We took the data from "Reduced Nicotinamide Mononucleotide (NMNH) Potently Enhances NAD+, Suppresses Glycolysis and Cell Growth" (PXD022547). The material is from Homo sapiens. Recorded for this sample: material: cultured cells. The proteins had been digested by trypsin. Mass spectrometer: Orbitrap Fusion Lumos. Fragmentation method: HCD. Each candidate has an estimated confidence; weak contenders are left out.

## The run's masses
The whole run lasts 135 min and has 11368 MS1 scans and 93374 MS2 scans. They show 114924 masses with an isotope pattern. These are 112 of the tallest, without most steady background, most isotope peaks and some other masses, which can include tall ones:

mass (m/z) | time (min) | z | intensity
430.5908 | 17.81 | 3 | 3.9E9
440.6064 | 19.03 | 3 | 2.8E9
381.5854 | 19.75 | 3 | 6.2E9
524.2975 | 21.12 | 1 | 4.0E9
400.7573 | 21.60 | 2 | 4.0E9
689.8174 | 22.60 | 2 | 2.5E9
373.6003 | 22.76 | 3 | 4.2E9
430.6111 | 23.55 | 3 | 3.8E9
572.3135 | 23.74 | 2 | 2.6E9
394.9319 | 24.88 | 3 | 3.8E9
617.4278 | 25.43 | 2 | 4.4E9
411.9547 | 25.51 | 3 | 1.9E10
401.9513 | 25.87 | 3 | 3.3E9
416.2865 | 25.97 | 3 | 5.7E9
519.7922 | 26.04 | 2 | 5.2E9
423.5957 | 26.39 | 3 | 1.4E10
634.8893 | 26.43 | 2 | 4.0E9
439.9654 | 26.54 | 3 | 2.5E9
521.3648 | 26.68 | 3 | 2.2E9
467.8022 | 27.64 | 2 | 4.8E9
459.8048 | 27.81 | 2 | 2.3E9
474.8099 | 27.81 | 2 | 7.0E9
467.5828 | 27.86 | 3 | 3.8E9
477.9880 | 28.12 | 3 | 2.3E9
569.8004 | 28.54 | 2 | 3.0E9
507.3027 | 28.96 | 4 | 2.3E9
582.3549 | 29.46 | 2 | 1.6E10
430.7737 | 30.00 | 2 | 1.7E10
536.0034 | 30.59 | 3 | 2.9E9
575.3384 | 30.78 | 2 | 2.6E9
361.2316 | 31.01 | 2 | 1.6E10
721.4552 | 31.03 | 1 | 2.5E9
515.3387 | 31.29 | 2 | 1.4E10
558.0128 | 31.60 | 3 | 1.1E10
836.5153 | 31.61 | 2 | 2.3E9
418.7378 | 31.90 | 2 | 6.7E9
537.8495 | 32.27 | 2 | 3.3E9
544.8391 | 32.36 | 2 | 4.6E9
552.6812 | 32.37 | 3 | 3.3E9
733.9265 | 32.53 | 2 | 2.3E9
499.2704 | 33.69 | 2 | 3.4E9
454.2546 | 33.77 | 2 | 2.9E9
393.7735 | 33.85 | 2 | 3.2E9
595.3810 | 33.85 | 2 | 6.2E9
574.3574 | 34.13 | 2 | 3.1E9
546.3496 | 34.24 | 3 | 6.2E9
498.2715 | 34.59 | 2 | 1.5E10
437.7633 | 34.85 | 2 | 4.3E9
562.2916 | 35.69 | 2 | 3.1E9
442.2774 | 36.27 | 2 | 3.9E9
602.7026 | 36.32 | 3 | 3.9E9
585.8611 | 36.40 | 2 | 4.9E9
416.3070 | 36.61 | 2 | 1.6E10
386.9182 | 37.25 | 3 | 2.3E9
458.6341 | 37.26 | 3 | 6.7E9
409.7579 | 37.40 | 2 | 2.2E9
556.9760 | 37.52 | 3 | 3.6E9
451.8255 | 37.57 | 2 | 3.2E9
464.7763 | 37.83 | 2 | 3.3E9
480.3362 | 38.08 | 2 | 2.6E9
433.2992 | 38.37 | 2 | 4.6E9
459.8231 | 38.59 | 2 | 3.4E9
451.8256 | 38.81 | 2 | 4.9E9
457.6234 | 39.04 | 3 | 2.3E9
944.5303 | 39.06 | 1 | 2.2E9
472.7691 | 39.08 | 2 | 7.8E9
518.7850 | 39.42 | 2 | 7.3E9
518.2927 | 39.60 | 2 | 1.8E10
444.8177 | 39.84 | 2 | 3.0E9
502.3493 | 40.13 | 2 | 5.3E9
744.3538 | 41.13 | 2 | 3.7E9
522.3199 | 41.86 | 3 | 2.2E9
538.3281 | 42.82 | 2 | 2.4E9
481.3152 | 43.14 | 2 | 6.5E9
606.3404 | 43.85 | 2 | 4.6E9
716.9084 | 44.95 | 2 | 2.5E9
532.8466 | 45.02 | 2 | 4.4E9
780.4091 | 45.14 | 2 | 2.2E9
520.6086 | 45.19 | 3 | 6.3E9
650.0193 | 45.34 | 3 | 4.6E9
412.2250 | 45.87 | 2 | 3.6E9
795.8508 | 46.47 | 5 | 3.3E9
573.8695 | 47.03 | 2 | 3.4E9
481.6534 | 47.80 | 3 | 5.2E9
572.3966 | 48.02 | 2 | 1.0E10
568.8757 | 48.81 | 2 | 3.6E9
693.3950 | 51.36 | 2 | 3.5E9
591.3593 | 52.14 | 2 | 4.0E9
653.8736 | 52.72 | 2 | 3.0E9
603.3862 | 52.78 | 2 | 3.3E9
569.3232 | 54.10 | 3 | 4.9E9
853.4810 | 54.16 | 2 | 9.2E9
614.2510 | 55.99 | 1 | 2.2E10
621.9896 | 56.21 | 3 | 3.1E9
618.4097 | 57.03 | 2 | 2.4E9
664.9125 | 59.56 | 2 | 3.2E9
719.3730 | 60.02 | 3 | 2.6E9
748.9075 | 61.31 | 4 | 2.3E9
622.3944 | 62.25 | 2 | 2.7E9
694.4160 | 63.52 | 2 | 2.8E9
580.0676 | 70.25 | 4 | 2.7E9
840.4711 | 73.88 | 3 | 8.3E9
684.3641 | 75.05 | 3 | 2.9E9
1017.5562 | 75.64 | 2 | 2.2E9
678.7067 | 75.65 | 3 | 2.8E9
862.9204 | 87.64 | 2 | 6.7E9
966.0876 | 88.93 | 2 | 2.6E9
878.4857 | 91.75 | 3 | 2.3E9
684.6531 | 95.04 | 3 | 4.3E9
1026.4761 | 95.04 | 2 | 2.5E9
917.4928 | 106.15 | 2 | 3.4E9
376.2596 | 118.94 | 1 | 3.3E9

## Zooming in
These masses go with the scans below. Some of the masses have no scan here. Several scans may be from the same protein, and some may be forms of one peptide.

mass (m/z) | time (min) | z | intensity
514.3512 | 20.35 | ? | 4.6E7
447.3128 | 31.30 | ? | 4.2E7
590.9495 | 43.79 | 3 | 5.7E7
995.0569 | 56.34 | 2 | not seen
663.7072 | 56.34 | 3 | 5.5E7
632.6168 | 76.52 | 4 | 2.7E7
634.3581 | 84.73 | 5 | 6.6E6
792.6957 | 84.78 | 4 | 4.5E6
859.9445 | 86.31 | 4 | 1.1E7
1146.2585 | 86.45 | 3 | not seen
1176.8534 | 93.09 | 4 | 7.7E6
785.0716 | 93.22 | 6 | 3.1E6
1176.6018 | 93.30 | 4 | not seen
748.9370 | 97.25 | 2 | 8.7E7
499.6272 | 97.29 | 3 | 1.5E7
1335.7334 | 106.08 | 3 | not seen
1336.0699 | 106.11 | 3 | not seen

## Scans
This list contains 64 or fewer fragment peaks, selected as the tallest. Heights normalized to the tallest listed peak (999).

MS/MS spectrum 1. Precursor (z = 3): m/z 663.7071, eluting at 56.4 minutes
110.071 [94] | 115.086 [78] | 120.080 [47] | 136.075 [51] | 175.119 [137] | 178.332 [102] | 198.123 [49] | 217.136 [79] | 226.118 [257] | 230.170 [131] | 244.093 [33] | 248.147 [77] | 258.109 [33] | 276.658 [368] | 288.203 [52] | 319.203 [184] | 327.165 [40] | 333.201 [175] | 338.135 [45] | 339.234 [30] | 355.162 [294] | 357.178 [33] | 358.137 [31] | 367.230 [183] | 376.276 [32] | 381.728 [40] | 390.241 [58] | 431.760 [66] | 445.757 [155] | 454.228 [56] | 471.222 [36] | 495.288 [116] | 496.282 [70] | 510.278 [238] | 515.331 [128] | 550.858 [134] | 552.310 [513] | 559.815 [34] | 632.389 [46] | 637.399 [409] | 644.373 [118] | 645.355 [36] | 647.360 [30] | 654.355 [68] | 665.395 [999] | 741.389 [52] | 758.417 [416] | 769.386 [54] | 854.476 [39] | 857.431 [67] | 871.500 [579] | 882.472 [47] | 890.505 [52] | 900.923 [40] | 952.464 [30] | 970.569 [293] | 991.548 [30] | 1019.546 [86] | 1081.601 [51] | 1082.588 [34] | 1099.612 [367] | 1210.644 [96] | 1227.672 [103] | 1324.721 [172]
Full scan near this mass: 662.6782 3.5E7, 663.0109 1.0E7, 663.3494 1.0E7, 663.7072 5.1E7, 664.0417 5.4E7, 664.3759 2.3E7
Ranked matches: {"[+229.1629]-HQGLPQEVLNENLLR": "firm"}
Peak identities: 110.071 is imm H, 175.119 is y1, 198.123 is PQ-CO internal, 226.118 is PQ internal, 230.170 is whole tag, 244.093 is NE internal, 248.147 is b2(2+), 258.109 is QE internal, 276.658 is b3(2+), 288.203 is y2, 333.201 is b4(2+), 339.234 is a1, 355.162 is PQE internal, 357.178 is QEV internal, 358.137 is NEN internal, 367.230 is b1, 381.728 is b5(2+), 445.757 is b6(2+), 454.228 is PQEV internal, 471.222 is LNEN internal, 495.288 is b2, 510.278 is b7(2+), 515.331 is y4, 552.310 is b3, 559.815 is b8(2+), 637.399 is a4, 644.373 is y5, 654.355 is y11-NH3(2+), 665.395 is b4, 741.389 is y6-NH3, 758.417 is y6, 854.476 is y7-NH3, 871.500 is y7, 890.505 is b6, 970.569 is y8, 991.548 is a7, 1019.546 is b7, 1081.601 is y9-H2O, 1082.588 is y9-NH3, 1099.612 is y9, 1210.644 is y10-NH3, 1227.672 is y10, 1324.721 is y11

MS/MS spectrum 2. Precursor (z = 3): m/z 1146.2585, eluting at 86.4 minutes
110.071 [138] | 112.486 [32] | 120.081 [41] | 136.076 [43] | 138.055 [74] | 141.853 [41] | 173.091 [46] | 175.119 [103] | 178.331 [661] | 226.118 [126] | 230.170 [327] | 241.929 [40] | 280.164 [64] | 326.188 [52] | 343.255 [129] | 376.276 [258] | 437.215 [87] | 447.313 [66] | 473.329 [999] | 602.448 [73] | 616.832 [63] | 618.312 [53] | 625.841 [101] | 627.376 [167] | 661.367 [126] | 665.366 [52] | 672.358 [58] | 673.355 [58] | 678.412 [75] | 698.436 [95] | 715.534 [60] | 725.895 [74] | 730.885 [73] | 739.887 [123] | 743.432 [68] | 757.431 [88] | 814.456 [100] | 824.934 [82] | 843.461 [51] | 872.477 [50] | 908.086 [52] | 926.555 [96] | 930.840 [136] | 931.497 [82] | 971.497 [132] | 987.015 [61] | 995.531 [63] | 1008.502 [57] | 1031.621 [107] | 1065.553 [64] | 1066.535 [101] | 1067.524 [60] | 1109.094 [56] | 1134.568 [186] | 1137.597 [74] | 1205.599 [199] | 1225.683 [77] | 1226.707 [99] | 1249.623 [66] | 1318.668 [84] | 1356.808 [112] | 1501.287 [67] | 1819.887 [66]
Ranked matches: {"EGIHAQQK[+229.1629]EPMIGVNQELAYFYPELFR": "good"}
Peak identities: 110.071 is imm H, 120.081 is imm F, 136.076 is imm Y, 175.119 is y1, 230.170 is whole tag, 437.215 is b4, 616.832 is b9-H2O(2+), 625.841 is b9(2+), 661.367 is y5, 665.366 is b10-H2O(2+), 730.885 is b11-H2O(2+), 739.887 is b11(2+), 824.934 is b13(2+), 931.497 is b15(2+), 971.497 is y7, 987.015 is b16-NH3(2+), 995.531 is b16(2+), 1134.568 is y8, 1205.599 is y9, 1318.668 is y10

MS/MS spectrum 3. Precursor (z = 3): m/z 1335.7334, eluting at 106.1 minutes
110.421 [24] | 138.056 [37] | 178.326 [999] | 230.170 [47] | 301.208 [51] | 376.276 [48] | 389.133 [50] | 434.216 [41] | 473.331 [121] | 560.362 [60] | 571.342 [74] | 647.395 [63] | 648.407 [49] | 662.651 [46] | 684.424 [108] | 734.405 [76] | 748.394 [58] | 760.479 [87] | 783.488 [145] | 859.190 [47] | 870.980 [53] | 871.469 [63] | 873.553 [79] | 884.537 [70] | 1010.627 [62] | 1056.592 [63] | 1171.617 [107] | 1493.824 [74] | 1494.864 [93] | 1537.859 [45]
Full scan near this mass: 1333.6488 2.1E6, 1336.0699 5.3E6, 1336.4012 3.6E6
Ranked matches: {"[+229.1629]-AVGNIVTGDDIQTQVILNC[+57.0215]SALPC[+57.0215]LLHLLSSPK[+229.1629]": "good"}
Peak identities: 230.170 is whole tag, 301.208 is b1, 376.276 is y1, 389.133 is TGDD internal, 473.331 is y2, 560.362 is y3, 571.342 is b4, 647.395 is y4, 684.424 is b5, 734.405 is PC[+57.0215]LLHL internal, 760.479 is y5, 783.488 is b6, 884.537 is b7, 1010.627 is y7, 1056.592 is b9, 1171.617 is b10

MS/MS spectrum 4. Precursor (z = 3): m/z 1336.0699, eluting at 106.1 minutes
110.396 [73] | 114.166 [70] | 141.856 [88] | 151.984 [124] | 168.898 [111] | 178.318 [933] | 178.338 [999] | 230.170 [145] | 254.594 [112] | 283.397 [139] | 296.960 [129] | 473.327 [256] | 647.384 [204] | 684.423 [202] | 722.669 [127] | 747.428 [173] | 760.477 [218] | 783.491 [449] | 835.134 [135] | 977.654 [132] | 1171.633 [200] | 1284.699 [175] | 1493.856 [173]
Ranked matches: {"[+229.1629]-AVGNIVTGDDIQTQVILNC[+57.0215]SALPC[+57.0215]LLHLLSSPK[+229.1629] as its M+1 isotope": "good"}
Peak identities: 230.170 is whole tag, 473.327 is y2, 647.384 is y4, 684.423 is b5, 747.428 is y11(2+), 760.477 is y5, 783.491 is b6, 1171.633 is b10, 1284.699 is b11, 1493.856 is y11

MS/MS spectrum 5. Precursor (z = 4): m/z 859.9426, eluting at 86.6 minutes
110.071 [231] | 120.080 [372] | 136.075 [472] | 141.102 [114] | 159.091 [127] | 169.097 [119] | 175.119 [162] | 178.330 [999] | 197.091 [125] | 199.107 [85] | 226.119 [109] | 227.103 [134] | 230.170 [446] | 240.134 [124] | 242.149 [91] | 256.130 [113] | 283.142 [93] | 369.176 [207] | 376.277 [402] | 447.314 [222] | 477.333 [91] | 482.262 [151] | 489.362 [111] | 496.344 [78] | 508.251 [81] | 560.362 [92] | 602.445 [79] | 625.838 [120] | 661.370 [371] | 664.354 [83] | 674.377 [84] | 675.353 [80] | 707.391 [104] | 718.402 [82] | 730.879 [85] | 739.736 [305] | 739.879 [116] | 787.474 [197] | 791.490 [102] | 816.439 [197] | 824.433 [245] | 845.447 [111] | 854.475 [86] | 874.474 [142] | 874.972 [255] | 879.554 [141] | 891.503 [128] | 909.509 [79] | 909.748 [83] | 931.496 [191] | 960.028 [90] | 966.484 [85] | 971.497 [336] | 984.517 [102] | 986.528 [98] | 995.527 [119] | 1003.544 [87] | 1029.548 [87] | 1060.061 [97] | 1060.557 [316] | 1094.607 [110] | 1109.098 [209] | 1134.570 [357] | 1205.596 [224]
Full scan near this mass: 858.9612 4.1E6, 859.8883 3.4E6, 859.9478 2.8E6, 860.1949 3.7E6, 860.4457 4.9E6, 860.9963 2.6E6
Same neutral mass as scan 2, at another charge and at about the same time. Shared peaks include scan 2's b11(2+), b15(2+), b16(2+), y1, y5, y7, y8 and y9.
Ranked matches: {"EGIHAQQK[+229.1629]EPMIGVNQELAYFYPELFR": "firm"}
Peak identities: 110.071 is imm H, 120.080 is imm F, 136.075 is imm Y, 175.119 is y1, 230.170 is whole tag, 508.251 is b5, 625.838 is b9(2+), 661.370 is y5, 674.377 is b10(2+), 730.879 is b11-H2O(2+), 739.879 is b11(2+), 816.439 is b13-NH3(2+), 824.433 is y6, 874.474 is b14(2+), 874.972 is b14(2+) 13C, 931.496 is b15(2+), 971.497 is y7, 986.528 is b16-H2O(2+), 995.527 is b16(2+), 1060.061 is b17(2+), 1134.570 is y8, 1205.596 is y9

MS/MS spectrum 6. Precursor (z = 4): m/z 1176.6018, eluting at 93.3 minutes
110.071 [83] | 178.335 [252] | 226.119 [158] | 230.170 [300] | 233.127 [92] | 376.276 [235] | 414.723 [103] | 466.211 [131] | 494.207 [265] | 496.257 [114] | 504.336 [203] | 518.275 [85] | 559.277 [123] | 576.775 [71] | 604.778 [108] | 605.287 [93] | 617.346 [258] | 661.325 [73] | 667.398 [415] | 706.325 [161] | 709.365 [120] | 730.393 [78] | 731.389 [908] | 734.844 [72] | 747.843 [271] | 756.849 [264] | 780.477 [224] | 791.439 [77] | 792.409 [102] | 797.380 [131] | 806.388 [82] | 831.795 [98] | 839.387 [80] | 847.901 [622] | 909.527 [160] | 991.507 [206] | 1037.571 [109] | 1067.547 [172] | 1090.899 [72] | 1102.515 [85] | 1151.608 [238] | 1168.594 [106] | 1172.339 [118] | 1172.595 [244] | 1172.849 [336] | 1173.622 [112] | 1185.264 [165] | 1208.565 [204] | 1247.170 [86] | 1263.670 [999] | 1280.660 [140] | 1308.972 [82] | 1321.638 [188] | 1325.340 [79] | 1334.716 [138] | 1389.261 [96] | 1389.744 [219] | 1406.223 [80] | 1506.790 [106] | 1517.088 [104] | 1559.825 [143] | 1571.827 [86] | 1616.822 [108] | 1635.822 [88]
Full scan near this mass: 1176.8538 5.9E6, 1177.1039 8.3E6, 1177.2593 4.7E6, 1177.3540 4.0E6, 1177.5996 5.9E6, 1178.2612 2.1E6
Ranked matches: {"[+229.1629]-SGSGVNPYC[+57.0215]GLIEEAYGLDK[+229.1629]IEFLQSHENQEIYQK[+229.1629]": "firm"}
Peak identities: 110.071 is imm H, 230.170 is whole tag, 376.276 is y1, 494.207 is YC[+57.0215]GL internal, 504.336 is y2, 518.275 is b4, 617.346 is b5, 667.398 is y3, 709.365 is y9(2+), 731.389 is b6, 780.477 is y4, 909.527 is y5, 991.507 is b8, 1037.571 is y6, 1151.608 is y7, 1172.339 is prec-NH3(4+), 1172.595 is prec-NH3(4+) 13C, 1172.849 is prec-NH3(4+) 13C2, 1208.565 is b10, 1280.660 is y8, 1321.638 is b11, 1389.261 is y19(2+), 1406.223 is b22(2+)

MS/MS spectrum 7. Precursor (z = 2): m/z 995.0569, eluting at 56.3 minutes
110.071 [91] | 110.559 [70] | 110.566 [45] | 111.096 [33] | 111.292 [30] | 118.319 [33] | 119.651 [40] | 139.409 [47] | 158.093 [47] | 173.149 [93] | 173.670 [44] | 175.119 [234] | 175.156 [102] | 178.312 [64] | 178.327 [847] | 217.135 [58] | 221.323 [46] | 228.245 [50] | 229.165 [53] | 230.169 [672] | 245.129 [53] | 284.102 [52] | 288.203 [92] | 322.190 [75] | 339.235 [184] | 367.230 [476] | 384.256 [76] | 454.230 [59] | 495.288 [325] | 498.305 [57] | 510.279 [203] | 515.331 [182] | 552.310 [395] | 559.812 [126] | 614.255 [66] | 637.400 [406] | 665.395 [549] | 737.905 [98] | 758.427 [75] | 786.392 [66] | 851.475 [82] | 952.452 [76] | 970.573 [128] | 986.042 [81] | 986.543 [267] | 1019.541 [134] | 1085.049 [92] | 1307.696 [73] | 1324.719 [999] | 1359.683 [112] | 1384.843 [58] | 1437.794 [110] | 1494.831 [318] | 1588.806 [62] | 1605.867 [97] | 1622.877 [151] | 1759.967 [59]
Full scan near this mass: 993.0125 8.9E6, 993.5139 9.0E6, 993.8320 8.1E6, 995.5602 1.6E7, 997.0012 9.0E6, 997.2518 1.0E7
The same neutral mass as scan 1, in a different charge state and at about the same time. The peaks in common include that scan's b7(2+), b8(2+), y1, y2, y4, y6, y8 and y11.
Ranked matches: {"[+229.1629]-HQGLPQEVLNENLLR": "firm"}
Peak identities: 110.071 is imm H, 158.093 is y1-NH3, 175.119 is y1, 230.169 is whole tag, 288.203 is y2, 339.235 is a1, 367.230 is b1, 384.256 is y3-NH3, 454.230 is PQEV internal, 495.288 is b2, 498.305 is y4-NH3, 510.279 is b7(2+), 515.331 is y4, 552.310 is b3, 559.812 is b8(2+), 637.400 is a4, 665.395 is b4, 737.905 is b11(2+), 758.427 is y6, 786.392 is b12-NH3(2+), 851.475 is b13(2+), 970.573 is y8, 986.042 is prec-H2O(2+), 986.543 is prec-NH3(2+), 1019.541 is b7, 1307.696 is y11-NH3, 1324.719 is y11, 1437.794 is y12, 1494.831 is y13, 1588.806 is b12, 1605.867 is y14-NH3, 1622.877 is y14

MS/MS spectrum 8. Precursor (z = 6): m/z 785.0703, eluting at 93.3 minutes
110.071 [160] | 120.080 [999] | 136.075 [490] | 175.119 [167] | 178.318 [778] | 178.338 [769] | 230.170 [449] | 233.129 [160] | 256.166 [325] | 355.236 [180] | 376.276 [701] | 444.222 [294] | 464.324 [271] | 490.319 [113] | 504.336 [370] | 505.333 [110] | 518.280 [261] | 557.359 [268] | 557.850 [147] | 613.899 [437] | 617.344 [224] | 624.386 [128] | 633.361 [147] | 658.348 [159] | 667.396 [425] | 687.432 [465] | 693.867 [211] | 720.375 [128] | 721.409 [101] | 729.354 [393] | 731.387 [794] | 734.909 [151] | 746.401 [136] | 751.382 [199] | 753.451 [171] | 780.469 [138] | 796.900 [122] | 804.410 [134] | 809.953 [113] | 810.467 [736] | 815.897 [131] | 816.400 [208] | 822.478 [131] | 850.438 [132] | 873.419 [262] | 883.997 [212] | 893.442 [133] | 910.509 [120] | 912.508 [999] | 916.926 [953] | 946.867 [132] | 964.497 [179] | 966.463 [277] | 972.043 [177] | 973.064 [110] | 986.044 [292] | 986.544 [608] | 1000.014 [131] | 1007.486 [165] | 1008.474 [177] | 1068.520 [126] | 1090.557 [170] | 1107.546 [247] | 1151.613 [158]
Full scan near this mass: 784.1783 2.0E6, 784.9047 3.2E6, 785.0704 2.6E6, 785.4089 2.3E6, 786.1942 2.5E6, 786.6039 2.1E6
Ranked matches: {"[+229.1629]-SGSGVNPYC[+57.0215]GLIEEAYGLDK[+229.1629]IEFLQSHENQEIYQK[+229.1629] as its M+2 isotope": "fair", "[+229.1629]-SGSGVNPYC[+57.0215]GLIEEAYGLDK[+229.1629]IEFLQ[+0.9840]SHENQEIYQK[+229.1629] as its M+1 isotope": "speculative"}
Peak identities (best match): 110.071 is imm H, 120.080 is imm F, 136.075 is imm Y, 230.170 is whole tag, 376.276 is y1, 504.336 is y2, 518.280 is b4, 617.344 is b5, 667.396 is y3, 731.387 is b6, 780.469 is y4, 1090.557 is y23(3+), 1151.613 is y7

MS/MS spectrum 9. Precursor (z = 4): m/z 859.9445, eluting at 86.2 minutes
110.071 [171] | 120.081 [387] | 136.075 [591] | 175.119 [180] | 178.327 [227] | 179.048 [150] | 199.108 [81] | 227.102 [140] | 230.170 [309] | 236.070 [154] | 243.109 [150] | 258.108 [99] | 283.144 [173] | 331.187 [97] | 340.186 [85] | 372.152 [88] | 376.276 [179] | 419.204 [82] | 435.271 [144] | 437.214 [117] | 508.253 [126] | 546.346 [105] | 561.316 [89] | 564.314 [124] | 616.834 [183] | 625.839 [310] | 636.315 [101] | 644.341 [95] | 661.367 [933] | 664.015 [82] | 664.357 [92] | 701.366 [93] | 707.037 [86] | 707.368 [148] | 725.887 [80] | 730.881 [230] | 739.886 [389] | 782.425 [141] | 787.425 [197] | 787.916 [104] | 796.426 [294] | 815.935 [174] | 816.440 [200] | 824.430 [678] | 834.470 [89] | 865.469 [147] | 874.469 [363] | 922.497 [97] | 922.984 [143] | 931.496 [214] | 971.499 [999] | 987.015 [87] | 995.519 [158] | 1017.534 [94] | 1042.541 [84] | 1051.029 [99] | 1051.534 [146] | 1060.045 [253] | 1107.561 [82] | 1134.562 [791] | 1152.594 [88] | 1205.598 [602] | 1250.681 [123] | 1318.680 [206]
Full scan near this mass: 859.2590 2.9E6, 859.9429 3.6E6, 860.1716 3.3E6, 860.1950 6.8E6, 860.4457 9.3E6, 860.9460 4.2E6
The same neutral mass as scan 2, at another charge and at about the same time. Recurring here: scan 2's b15(2+), b16(2+), y1, y5, y7, y8, y9 and y10.
Ranked matches: {"EGIHAQQK[+229.1629]EPMIGVNQELAYFYPELFR": "firm"}
Peak identities: 110.071 is imm H, 120.081 is imm F, 136.075 is imm Y, 175.119 is y1, 199.108 is EP-CO internal, 227.102 is EP internal, 230.170 is whole tag, 243.109 is NQ internal, 258.108 is QE internal, 331.187 is y5(2+), 340.186 is PEL internal, 372.152 is NQE internal, 419.204 is b4-H2O, 435.271 is y3, 437.214 is b4, 508.253 is b5, 561.316 is b8(2+), 564.314 is y4, 616.834 is b9-H2O(2+), 625.839 is b9(2+), 636.315 is b6, 644.341 is y5-NH3, 661.367 is y5, 664.015 is b16(3+), 707.037 is b17(3+), 707.368 is b17(3+) 13C, 730.881 is b11-H2O(2+), 739.886 is b11(2+), 787.425 is b12-H2O(2+), 787.916 is b12-NH3(2+), 796.426 is b12(2+), 815.935 is b13-H2O(2+), 816.440 is b13-H2O(2+) 13C, 824.430 is y6, 865.469 is b14-H2O(2+), 874.469 is b14(2+), 922.497 is b15-H2O(2+), 922.984 is b15-NH3(2+), 931.496 is b15(2+), 971.499 is y7, 987.015 is b16-NH3(2+), 995.519 is b16(2+), 1051.029 is b17-H2O(2+), 1051.534 is b17-NH3(2+), 1060.045 is b17(2+), 1134.562 is y8, 1205.598 is y9, 1250.681 is b9, 1318.680 is y10

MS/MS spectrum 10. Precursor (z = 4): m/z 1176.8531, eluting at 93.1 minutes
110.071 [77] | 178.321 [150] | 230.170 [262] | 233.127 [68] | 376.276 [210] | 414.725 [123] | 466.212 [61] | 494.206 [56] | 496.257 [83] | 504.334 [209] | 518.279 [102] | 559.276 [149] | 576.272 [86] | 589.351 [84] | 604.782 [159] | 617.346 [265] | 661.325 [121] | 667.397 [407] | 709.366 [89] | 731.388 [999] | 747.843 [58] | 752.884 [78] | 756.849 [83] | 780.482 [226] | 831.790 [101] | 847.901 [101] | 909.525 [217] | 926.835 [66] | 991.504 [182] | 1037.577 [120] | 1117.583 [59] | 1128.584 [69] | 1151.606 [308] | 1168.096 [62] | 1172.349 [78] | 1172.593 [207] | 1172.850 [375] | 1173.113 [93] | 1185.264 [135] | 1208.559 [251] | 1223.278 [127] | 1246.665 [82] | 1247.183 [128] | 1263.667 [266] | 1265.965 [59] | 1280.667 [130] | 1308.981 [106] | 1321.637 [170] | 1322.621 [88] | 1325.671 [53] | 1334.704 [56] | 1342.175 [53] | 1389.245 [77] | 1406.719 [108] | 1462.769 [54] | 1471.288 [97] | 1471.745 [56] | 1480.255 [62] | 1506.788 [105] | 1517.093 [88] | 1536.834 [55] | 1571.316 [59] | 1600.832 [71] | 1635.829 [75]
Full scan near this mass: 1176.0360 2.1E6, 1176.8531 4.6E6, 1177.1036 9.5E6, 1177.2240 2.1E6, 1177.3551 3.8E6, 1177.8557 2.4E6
Ranked matches: {"[+229.1629]-SGSGVNPYC[+57.0215]GLIEEAYGLDK[+229.1629]IEFLQSHENQEIYQK[+229.1629] as its M+1 isotope": "fair", "[+229.1629]-SGSGVNPYC[+57.0215]GLIEEAYGLDK[+229.1629]IEFLQ[+0.9840]SHENQEIYQK[+229.1629]": "speculative"}
Peak identities (best match): 110.071 is imm H, 230.170 is whole tag, 376.276 is y1, 494.206 is YC[+57.0215]GL internal, 504.334 is y2, 518.279 is b4, 589.351 is a5, 617.346 is b5, 667.397 is y3, 709.366 is y9(2+), 731.388 is b6, 752.884 is y10(2+), 780.482 is y4, 909.525 is y5, 991.504 is b8, 1037.577 is y6, 1172.349 is prec-NH3(4+), 1172.593 is prec-NH3(4+) 13C, 1172.850 is prec-NH3(4+) 13C2, 1208.559 is b10, 1280.667 is y8, 1321.637 is b11, 1389.245 is y19(2+)

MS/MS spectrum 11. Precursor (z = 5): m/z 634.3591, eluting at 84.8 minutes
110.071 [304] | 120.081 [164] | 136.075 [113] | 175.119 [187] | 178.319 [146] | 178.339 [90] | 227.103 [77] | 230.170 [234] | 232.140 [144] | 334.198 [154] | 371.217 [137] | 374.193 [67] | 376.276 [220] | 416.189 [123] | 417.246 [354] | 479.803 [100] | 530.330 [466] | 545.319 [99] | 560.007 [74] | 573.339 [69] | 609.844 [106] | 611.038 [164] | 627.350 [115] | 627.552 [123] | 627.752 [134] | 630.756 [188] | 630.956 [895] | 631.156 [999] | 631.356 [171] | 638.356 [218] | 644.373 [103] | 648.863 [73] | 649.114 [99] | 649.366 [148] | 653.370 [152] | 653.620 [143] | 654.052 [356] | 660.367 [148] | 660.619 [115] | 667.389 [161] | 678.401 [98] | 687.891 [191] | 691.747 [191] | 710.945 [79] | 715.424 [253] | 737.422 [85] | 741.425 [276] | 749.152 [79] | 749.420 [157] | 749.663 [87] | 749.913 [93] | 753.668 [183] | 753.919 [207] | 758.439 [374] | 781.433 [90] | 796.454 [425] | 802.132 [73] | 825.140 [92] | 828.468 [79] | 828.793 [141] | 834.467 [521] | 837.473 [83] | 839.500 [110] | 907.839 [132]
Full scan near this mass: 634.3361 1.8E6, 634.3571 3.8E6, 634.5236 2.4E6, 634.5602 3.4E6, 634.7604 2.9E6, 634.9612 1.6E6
Ranked matches: {"[+229.1629]-LK[+229.1629]EEMEGVVK[+229.1629]ELAENNHILER": "firm"}
Peak identities: 110.071 is imm H, 175.119 is y1, 230.170 is whole tag, 334.198 is y5(2+), 417.246 is y3, 479.803 is b4(2+), 530.330 is y4, 545.319 is b5(2+), 609.844 is b6(2+), 611.038 is b10(3+), 630.756 is prec-H2O(5+), 630.956 is prec-NH3(5+), 631.156 is prec-NH3(5+) 13C, 631.356 is prec-NH3(5+) 13C2, 638.356 is b7(2+), 654.052 is b11(3+), 667.389 is y5, 687.891 is b8(2+), 691.747 is b12(3+), 715.424 is b13(3+), 737.422 is b9(2+), 758.439 is b14(3+), 781.433 is y6, 796.454 is b15(3+), 834.467 is b16(3+)

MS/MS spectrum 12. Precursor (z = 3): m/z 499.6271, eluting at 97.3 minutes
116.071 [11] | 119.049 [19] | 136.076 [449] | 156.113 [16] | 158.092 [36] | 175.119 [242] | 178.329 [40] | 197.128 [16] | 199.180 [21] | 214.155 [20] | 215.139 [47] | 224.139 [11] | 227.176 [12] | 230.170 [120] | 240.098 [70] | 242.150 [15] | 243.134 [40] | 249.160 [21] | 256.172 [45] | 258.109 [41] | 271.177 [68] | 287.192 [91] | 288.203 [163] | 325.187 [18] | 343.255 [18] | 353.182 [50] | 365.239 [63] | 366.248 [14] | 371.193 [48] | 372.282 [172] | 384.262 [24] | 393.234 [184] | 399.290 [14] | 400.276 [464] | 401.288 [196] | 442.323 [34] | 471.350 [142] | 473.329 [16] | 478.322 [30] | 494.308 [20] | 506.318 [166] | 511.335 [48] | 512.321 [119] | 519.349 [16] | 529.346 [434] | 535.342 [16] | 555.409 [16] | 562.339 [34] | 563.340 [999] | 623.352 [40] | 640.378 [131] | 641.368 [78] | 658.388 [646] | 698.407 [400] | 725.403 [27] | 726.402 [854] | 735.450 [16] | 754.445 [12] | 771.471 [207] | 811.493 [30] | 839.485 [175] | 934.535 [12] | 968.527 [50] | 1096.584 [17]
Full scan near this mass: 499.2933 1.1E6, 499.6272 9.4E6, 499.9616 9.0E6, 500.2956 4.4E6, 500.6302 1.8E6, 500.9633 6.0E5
Ranked matches: {"[+229.1629]-YLGYLEQLLR": "firm"}
Peak identities: 136.076 is imm Y, 158.092 is y1-NH3, 175.119 is y1, 199.180 is LL-CO internal, 214.155 is QL-CO internal, 215.139 is LE-CO internal, 227.176 is LL internal, 230.170 is whole tag, 240.098 is EQ-H2O internal, 242.150 is QL internal, 243.134 is LE internal, 258.109 is EQ internal, 271.177 is y2-NH3, 288.203 is y2, 353.182 is LEQ-H2O internal, 365.239 is a1, 371.193 is LEQ internal, 384.262 is y3-NH3, 393.234 is b1, 401.288 is y3, 478.322 is a2, 506.318 is b2, 511.335 is y4-H2O, 512.321 is y4-NH3, 529.346 is y4, 535.342 is a3, 563.340 is b3, 640.378 is y5-H2O, 641.368 is y5-NH3, 658.388 is y5, 698.407 is a4, 726.402 is b4, 754.445 is y6-NH3, 771.471 is y6, 811.493 is a5, 839.485 is b5, 934.535 is y7, 968.527 is b6, 1096.584 is b7

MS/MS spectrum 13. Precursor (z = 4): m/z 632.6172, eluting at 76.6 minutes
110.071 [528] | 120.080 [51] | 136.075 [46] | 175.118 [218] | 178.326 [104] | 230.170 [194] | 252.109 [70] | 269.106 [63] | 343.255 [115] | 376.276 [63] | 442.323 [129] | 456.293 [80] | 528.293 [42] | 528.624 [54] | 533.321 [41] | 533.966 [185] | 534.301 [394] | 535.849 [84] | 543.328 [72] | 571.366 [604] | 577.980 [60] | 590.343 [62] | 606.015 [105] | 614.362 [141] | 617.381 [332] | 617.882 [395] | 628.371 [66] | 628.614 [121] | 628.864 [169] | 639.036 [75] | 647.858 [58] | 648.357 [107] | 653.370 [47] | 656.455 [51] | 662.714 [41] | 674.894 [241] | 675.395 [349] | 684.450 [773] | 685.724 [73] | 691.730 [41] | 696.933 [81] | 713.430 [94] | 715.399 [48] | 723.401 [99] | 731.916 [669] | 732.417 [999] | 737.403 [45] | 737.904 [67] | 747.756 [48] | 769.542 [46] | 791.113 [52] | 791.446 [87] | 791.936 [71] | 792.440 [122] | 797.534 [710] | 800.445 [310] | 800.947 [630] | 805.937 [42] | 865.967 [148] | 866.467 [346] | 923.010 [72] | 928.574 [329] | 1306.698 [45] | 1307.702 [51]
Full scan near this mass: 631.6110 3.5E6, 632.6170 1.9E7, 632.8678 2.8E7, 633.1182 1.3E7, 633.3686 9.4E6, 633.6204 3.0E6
Ranked matches: {"[+229.1629]-LVELLMHNDYK[+229.1629]VASPALR": "firm"}
Peak identities: 110.071 is imm H, 136.075 is imm Y, 175.118 is y1, 230.170 is whole tag, 252.109 is HN internal, 269.106 is MH internal, 343.255 is b1, 442.323 is b2, 456.293 is y4, 533.321 is b7(2+), 533.966 is y12(3+), 535.849 is y8(2+), 543.328 is y5, 571.366 is b3, 590.343 is b8(2+), 614.362 is y6, 617.381 is y9(2+), 617.882 is y9(2+) 13C, 647.858 is b9(2+), 656.455 is a4, 674.894 is y10(2+), 675.395 is y10(2+) 13C, 684.450 is b4, 713.430 is y7, 723.401 is y11-NH3(2+), 731.916 is y11(2+), 732.417 is y11(2+) 13C, 769.542 is a5, 791.446 is y12-H2O(2+), 791.936 is y12-NH3(2+), 792.440 is y12-NH3(2+) 13C, 797.534 is b5, 800.445 is y12(2+), 865.967 is y13(2+), 928.574 is b6

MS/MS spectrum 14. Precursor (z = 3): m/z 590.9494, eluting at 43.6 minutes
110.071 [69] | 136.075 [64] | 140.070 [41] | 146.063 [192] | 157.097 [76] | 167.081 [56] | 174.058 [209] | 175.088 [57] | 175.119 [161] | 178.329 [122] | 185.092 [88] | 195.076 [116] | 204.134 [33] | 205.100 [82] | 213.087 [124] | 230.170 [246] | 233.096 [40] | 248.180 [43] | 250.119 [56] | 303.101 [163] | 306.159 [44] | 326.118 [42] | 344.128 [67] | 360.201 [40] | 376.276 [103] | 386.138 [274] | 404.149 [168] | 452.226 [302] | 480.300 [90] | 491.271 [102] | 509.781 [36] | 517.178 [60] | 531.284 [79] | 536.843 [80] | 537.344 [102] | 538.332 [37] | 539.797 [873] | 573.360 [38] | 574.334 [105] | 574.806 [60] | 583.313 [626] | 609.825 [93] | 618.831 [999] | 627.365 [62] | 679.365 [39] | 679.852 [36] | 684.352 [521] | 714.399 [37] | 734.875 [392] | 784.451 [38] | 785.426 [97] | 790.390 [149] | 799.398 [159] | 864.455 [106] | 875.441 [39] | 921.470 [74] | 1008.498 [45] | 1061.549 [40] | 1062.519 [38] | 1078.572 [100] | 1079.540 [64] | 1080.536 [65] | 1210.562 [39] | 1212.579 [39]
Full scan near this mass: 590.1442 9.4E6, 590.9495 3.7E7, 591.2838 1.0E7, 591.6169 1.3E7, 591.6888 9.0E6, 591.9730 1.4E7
Ranked matches: {"[+42.0106]-METMASPGK[+229.1629]DNYR": "firm"}
Peak identities: 136.075 is imm Y, 146.063 is a1, 157.097 is SP-CO internal, 167.081 is SP-H2O internal, 174.058 is b1, 175.119 is y1, 185.092 is SP internal, 205.100 is TM-CO internal, 230.170 is whole tag, 233.096 is TM internal, 303.101 is b2, 386.138 is b3-H2O, 404.149 is b3, 452.226 is y3, 491.271 is y6(2+), 517.178 is b4-H2O, 531.284 is y7-NH3(2+), 539.797 is y7(2+), 583.313 is y8(2+), 609.825 is y9-H2O(2+), 618.831 is y9(2+), 627.365 is PGK[+229.1629]D internal, 684.352 is y10(2+), 734.875 is y11(2+), 790.390 is y12-H2O(2+), 799.398 is y12(2+)

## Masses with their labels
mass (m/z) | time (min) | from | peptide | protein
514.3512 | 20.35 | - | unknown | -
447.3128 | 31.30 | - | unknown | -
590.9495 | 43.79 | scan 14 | [+42.0106]-METMASPGK[+229.1629]DNYR | KPNA6
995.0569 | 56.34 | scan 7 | [+229.1629]-HQGLPQEVLNENLLR | CSN1S1 of Bos taurus, a contaminant
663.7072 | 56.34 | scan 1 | [+229.1629]-HQGLPQEVLNENLLR | CSN1S1 of Bos taurus, a contaminant
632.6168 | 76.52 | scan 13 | [+229.1629]-LVELLMHNDYK[+229.1629]VASPALR | KPNA6
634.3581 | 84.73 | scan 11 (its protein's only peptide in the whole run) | [+229.1629]-LK[+229.1629]EEMEGVVK[+229.1629]ELAENNHILER | TBK1 (rests on one peptide)
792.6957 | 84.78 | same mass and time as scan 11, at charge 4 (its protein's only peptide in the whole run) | [+229.1629]-LK[+229.1629]EEMEGVVK[+229.1629]ELAENNHILER | TBK1 (rests on one peptide)
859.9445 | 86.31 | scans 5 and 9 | EGIHAQQK[+229.1629]EPMIGVNQELAYFYPELFR | CSN1S1 of Bos taurus, a contaminant
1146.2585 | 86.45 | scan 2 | EGIHAQQK[+229.1629]EPMIGVNQELAYFYPELFR | CSN1S1 of Bos taurus, a contaminant
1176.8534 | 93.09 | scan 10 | [+229.1629]-SGSGVNPYC[+57.0215]GLIEEAYGLDK[+229.1629]IEFLQSHENQEIYQK[+229.1629] as its M+1 isotope (uncertain) | KPNA6, if the peptide is right
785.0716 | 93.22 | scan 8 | [+229.1629]-SGSGVNPYC[+57.0215]GLIEEAYGLDK[+229.1629]IEFLQSHENQEIYQK[+229.1629] as its M+2 isotope (uncertain) | KPNA6
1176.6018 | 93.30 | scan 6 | [+229.1629]-SGSGVNPYC[+57.0215]GLIEEAYGLDK[+229.1629]IEFLQSHENQEIYQK[+229.1629] | KPNA6
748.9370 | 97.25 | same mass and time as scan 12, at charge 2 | [+229.1629]-YLGYLEQLLR | CSN1S1 of Bos taurus, a contaminant
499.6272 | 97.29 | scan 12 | [+229.1629]-YLGYLEQLLR | CSN1S1 of Bos taurus, a contaminant
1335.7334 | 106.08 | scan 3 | [+229.1629]-AVGNIVTGDDIQTQVILNC[+57.0215]SALPC[+57.0215]LLHLLSSPK[+229.1629] | KPNA6 (or a close relative)
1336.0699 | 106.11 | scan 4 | [+229.1629]-AVGNIVTGDDIQTQVILNC[+57.0215]SALPC[+57.0215]LLHLLSSPK[+229.1629] as its M+1 isotope | KPNA6 (or a close relative)

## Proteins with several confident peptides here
- Scans 1, 2, 5, 7, 9 and 12: 3 peptides of Alpha-S1-casein (CSN1S1, P02662, Bos taurus), a common contaminant. These scans cover residues 23-37, 106-115 and 140-166 of its 214 residues.
- Scans 3, 4, 6, 8, 13 and 14: 4 peptides of Importin subunit alpha-7 (KPNA6, O60684). These scans cover residues 1-13, 299-349 and 459-493 of its 536 residues. 1 of the peptides could also come from a close relative. Scan 10 may belong here too.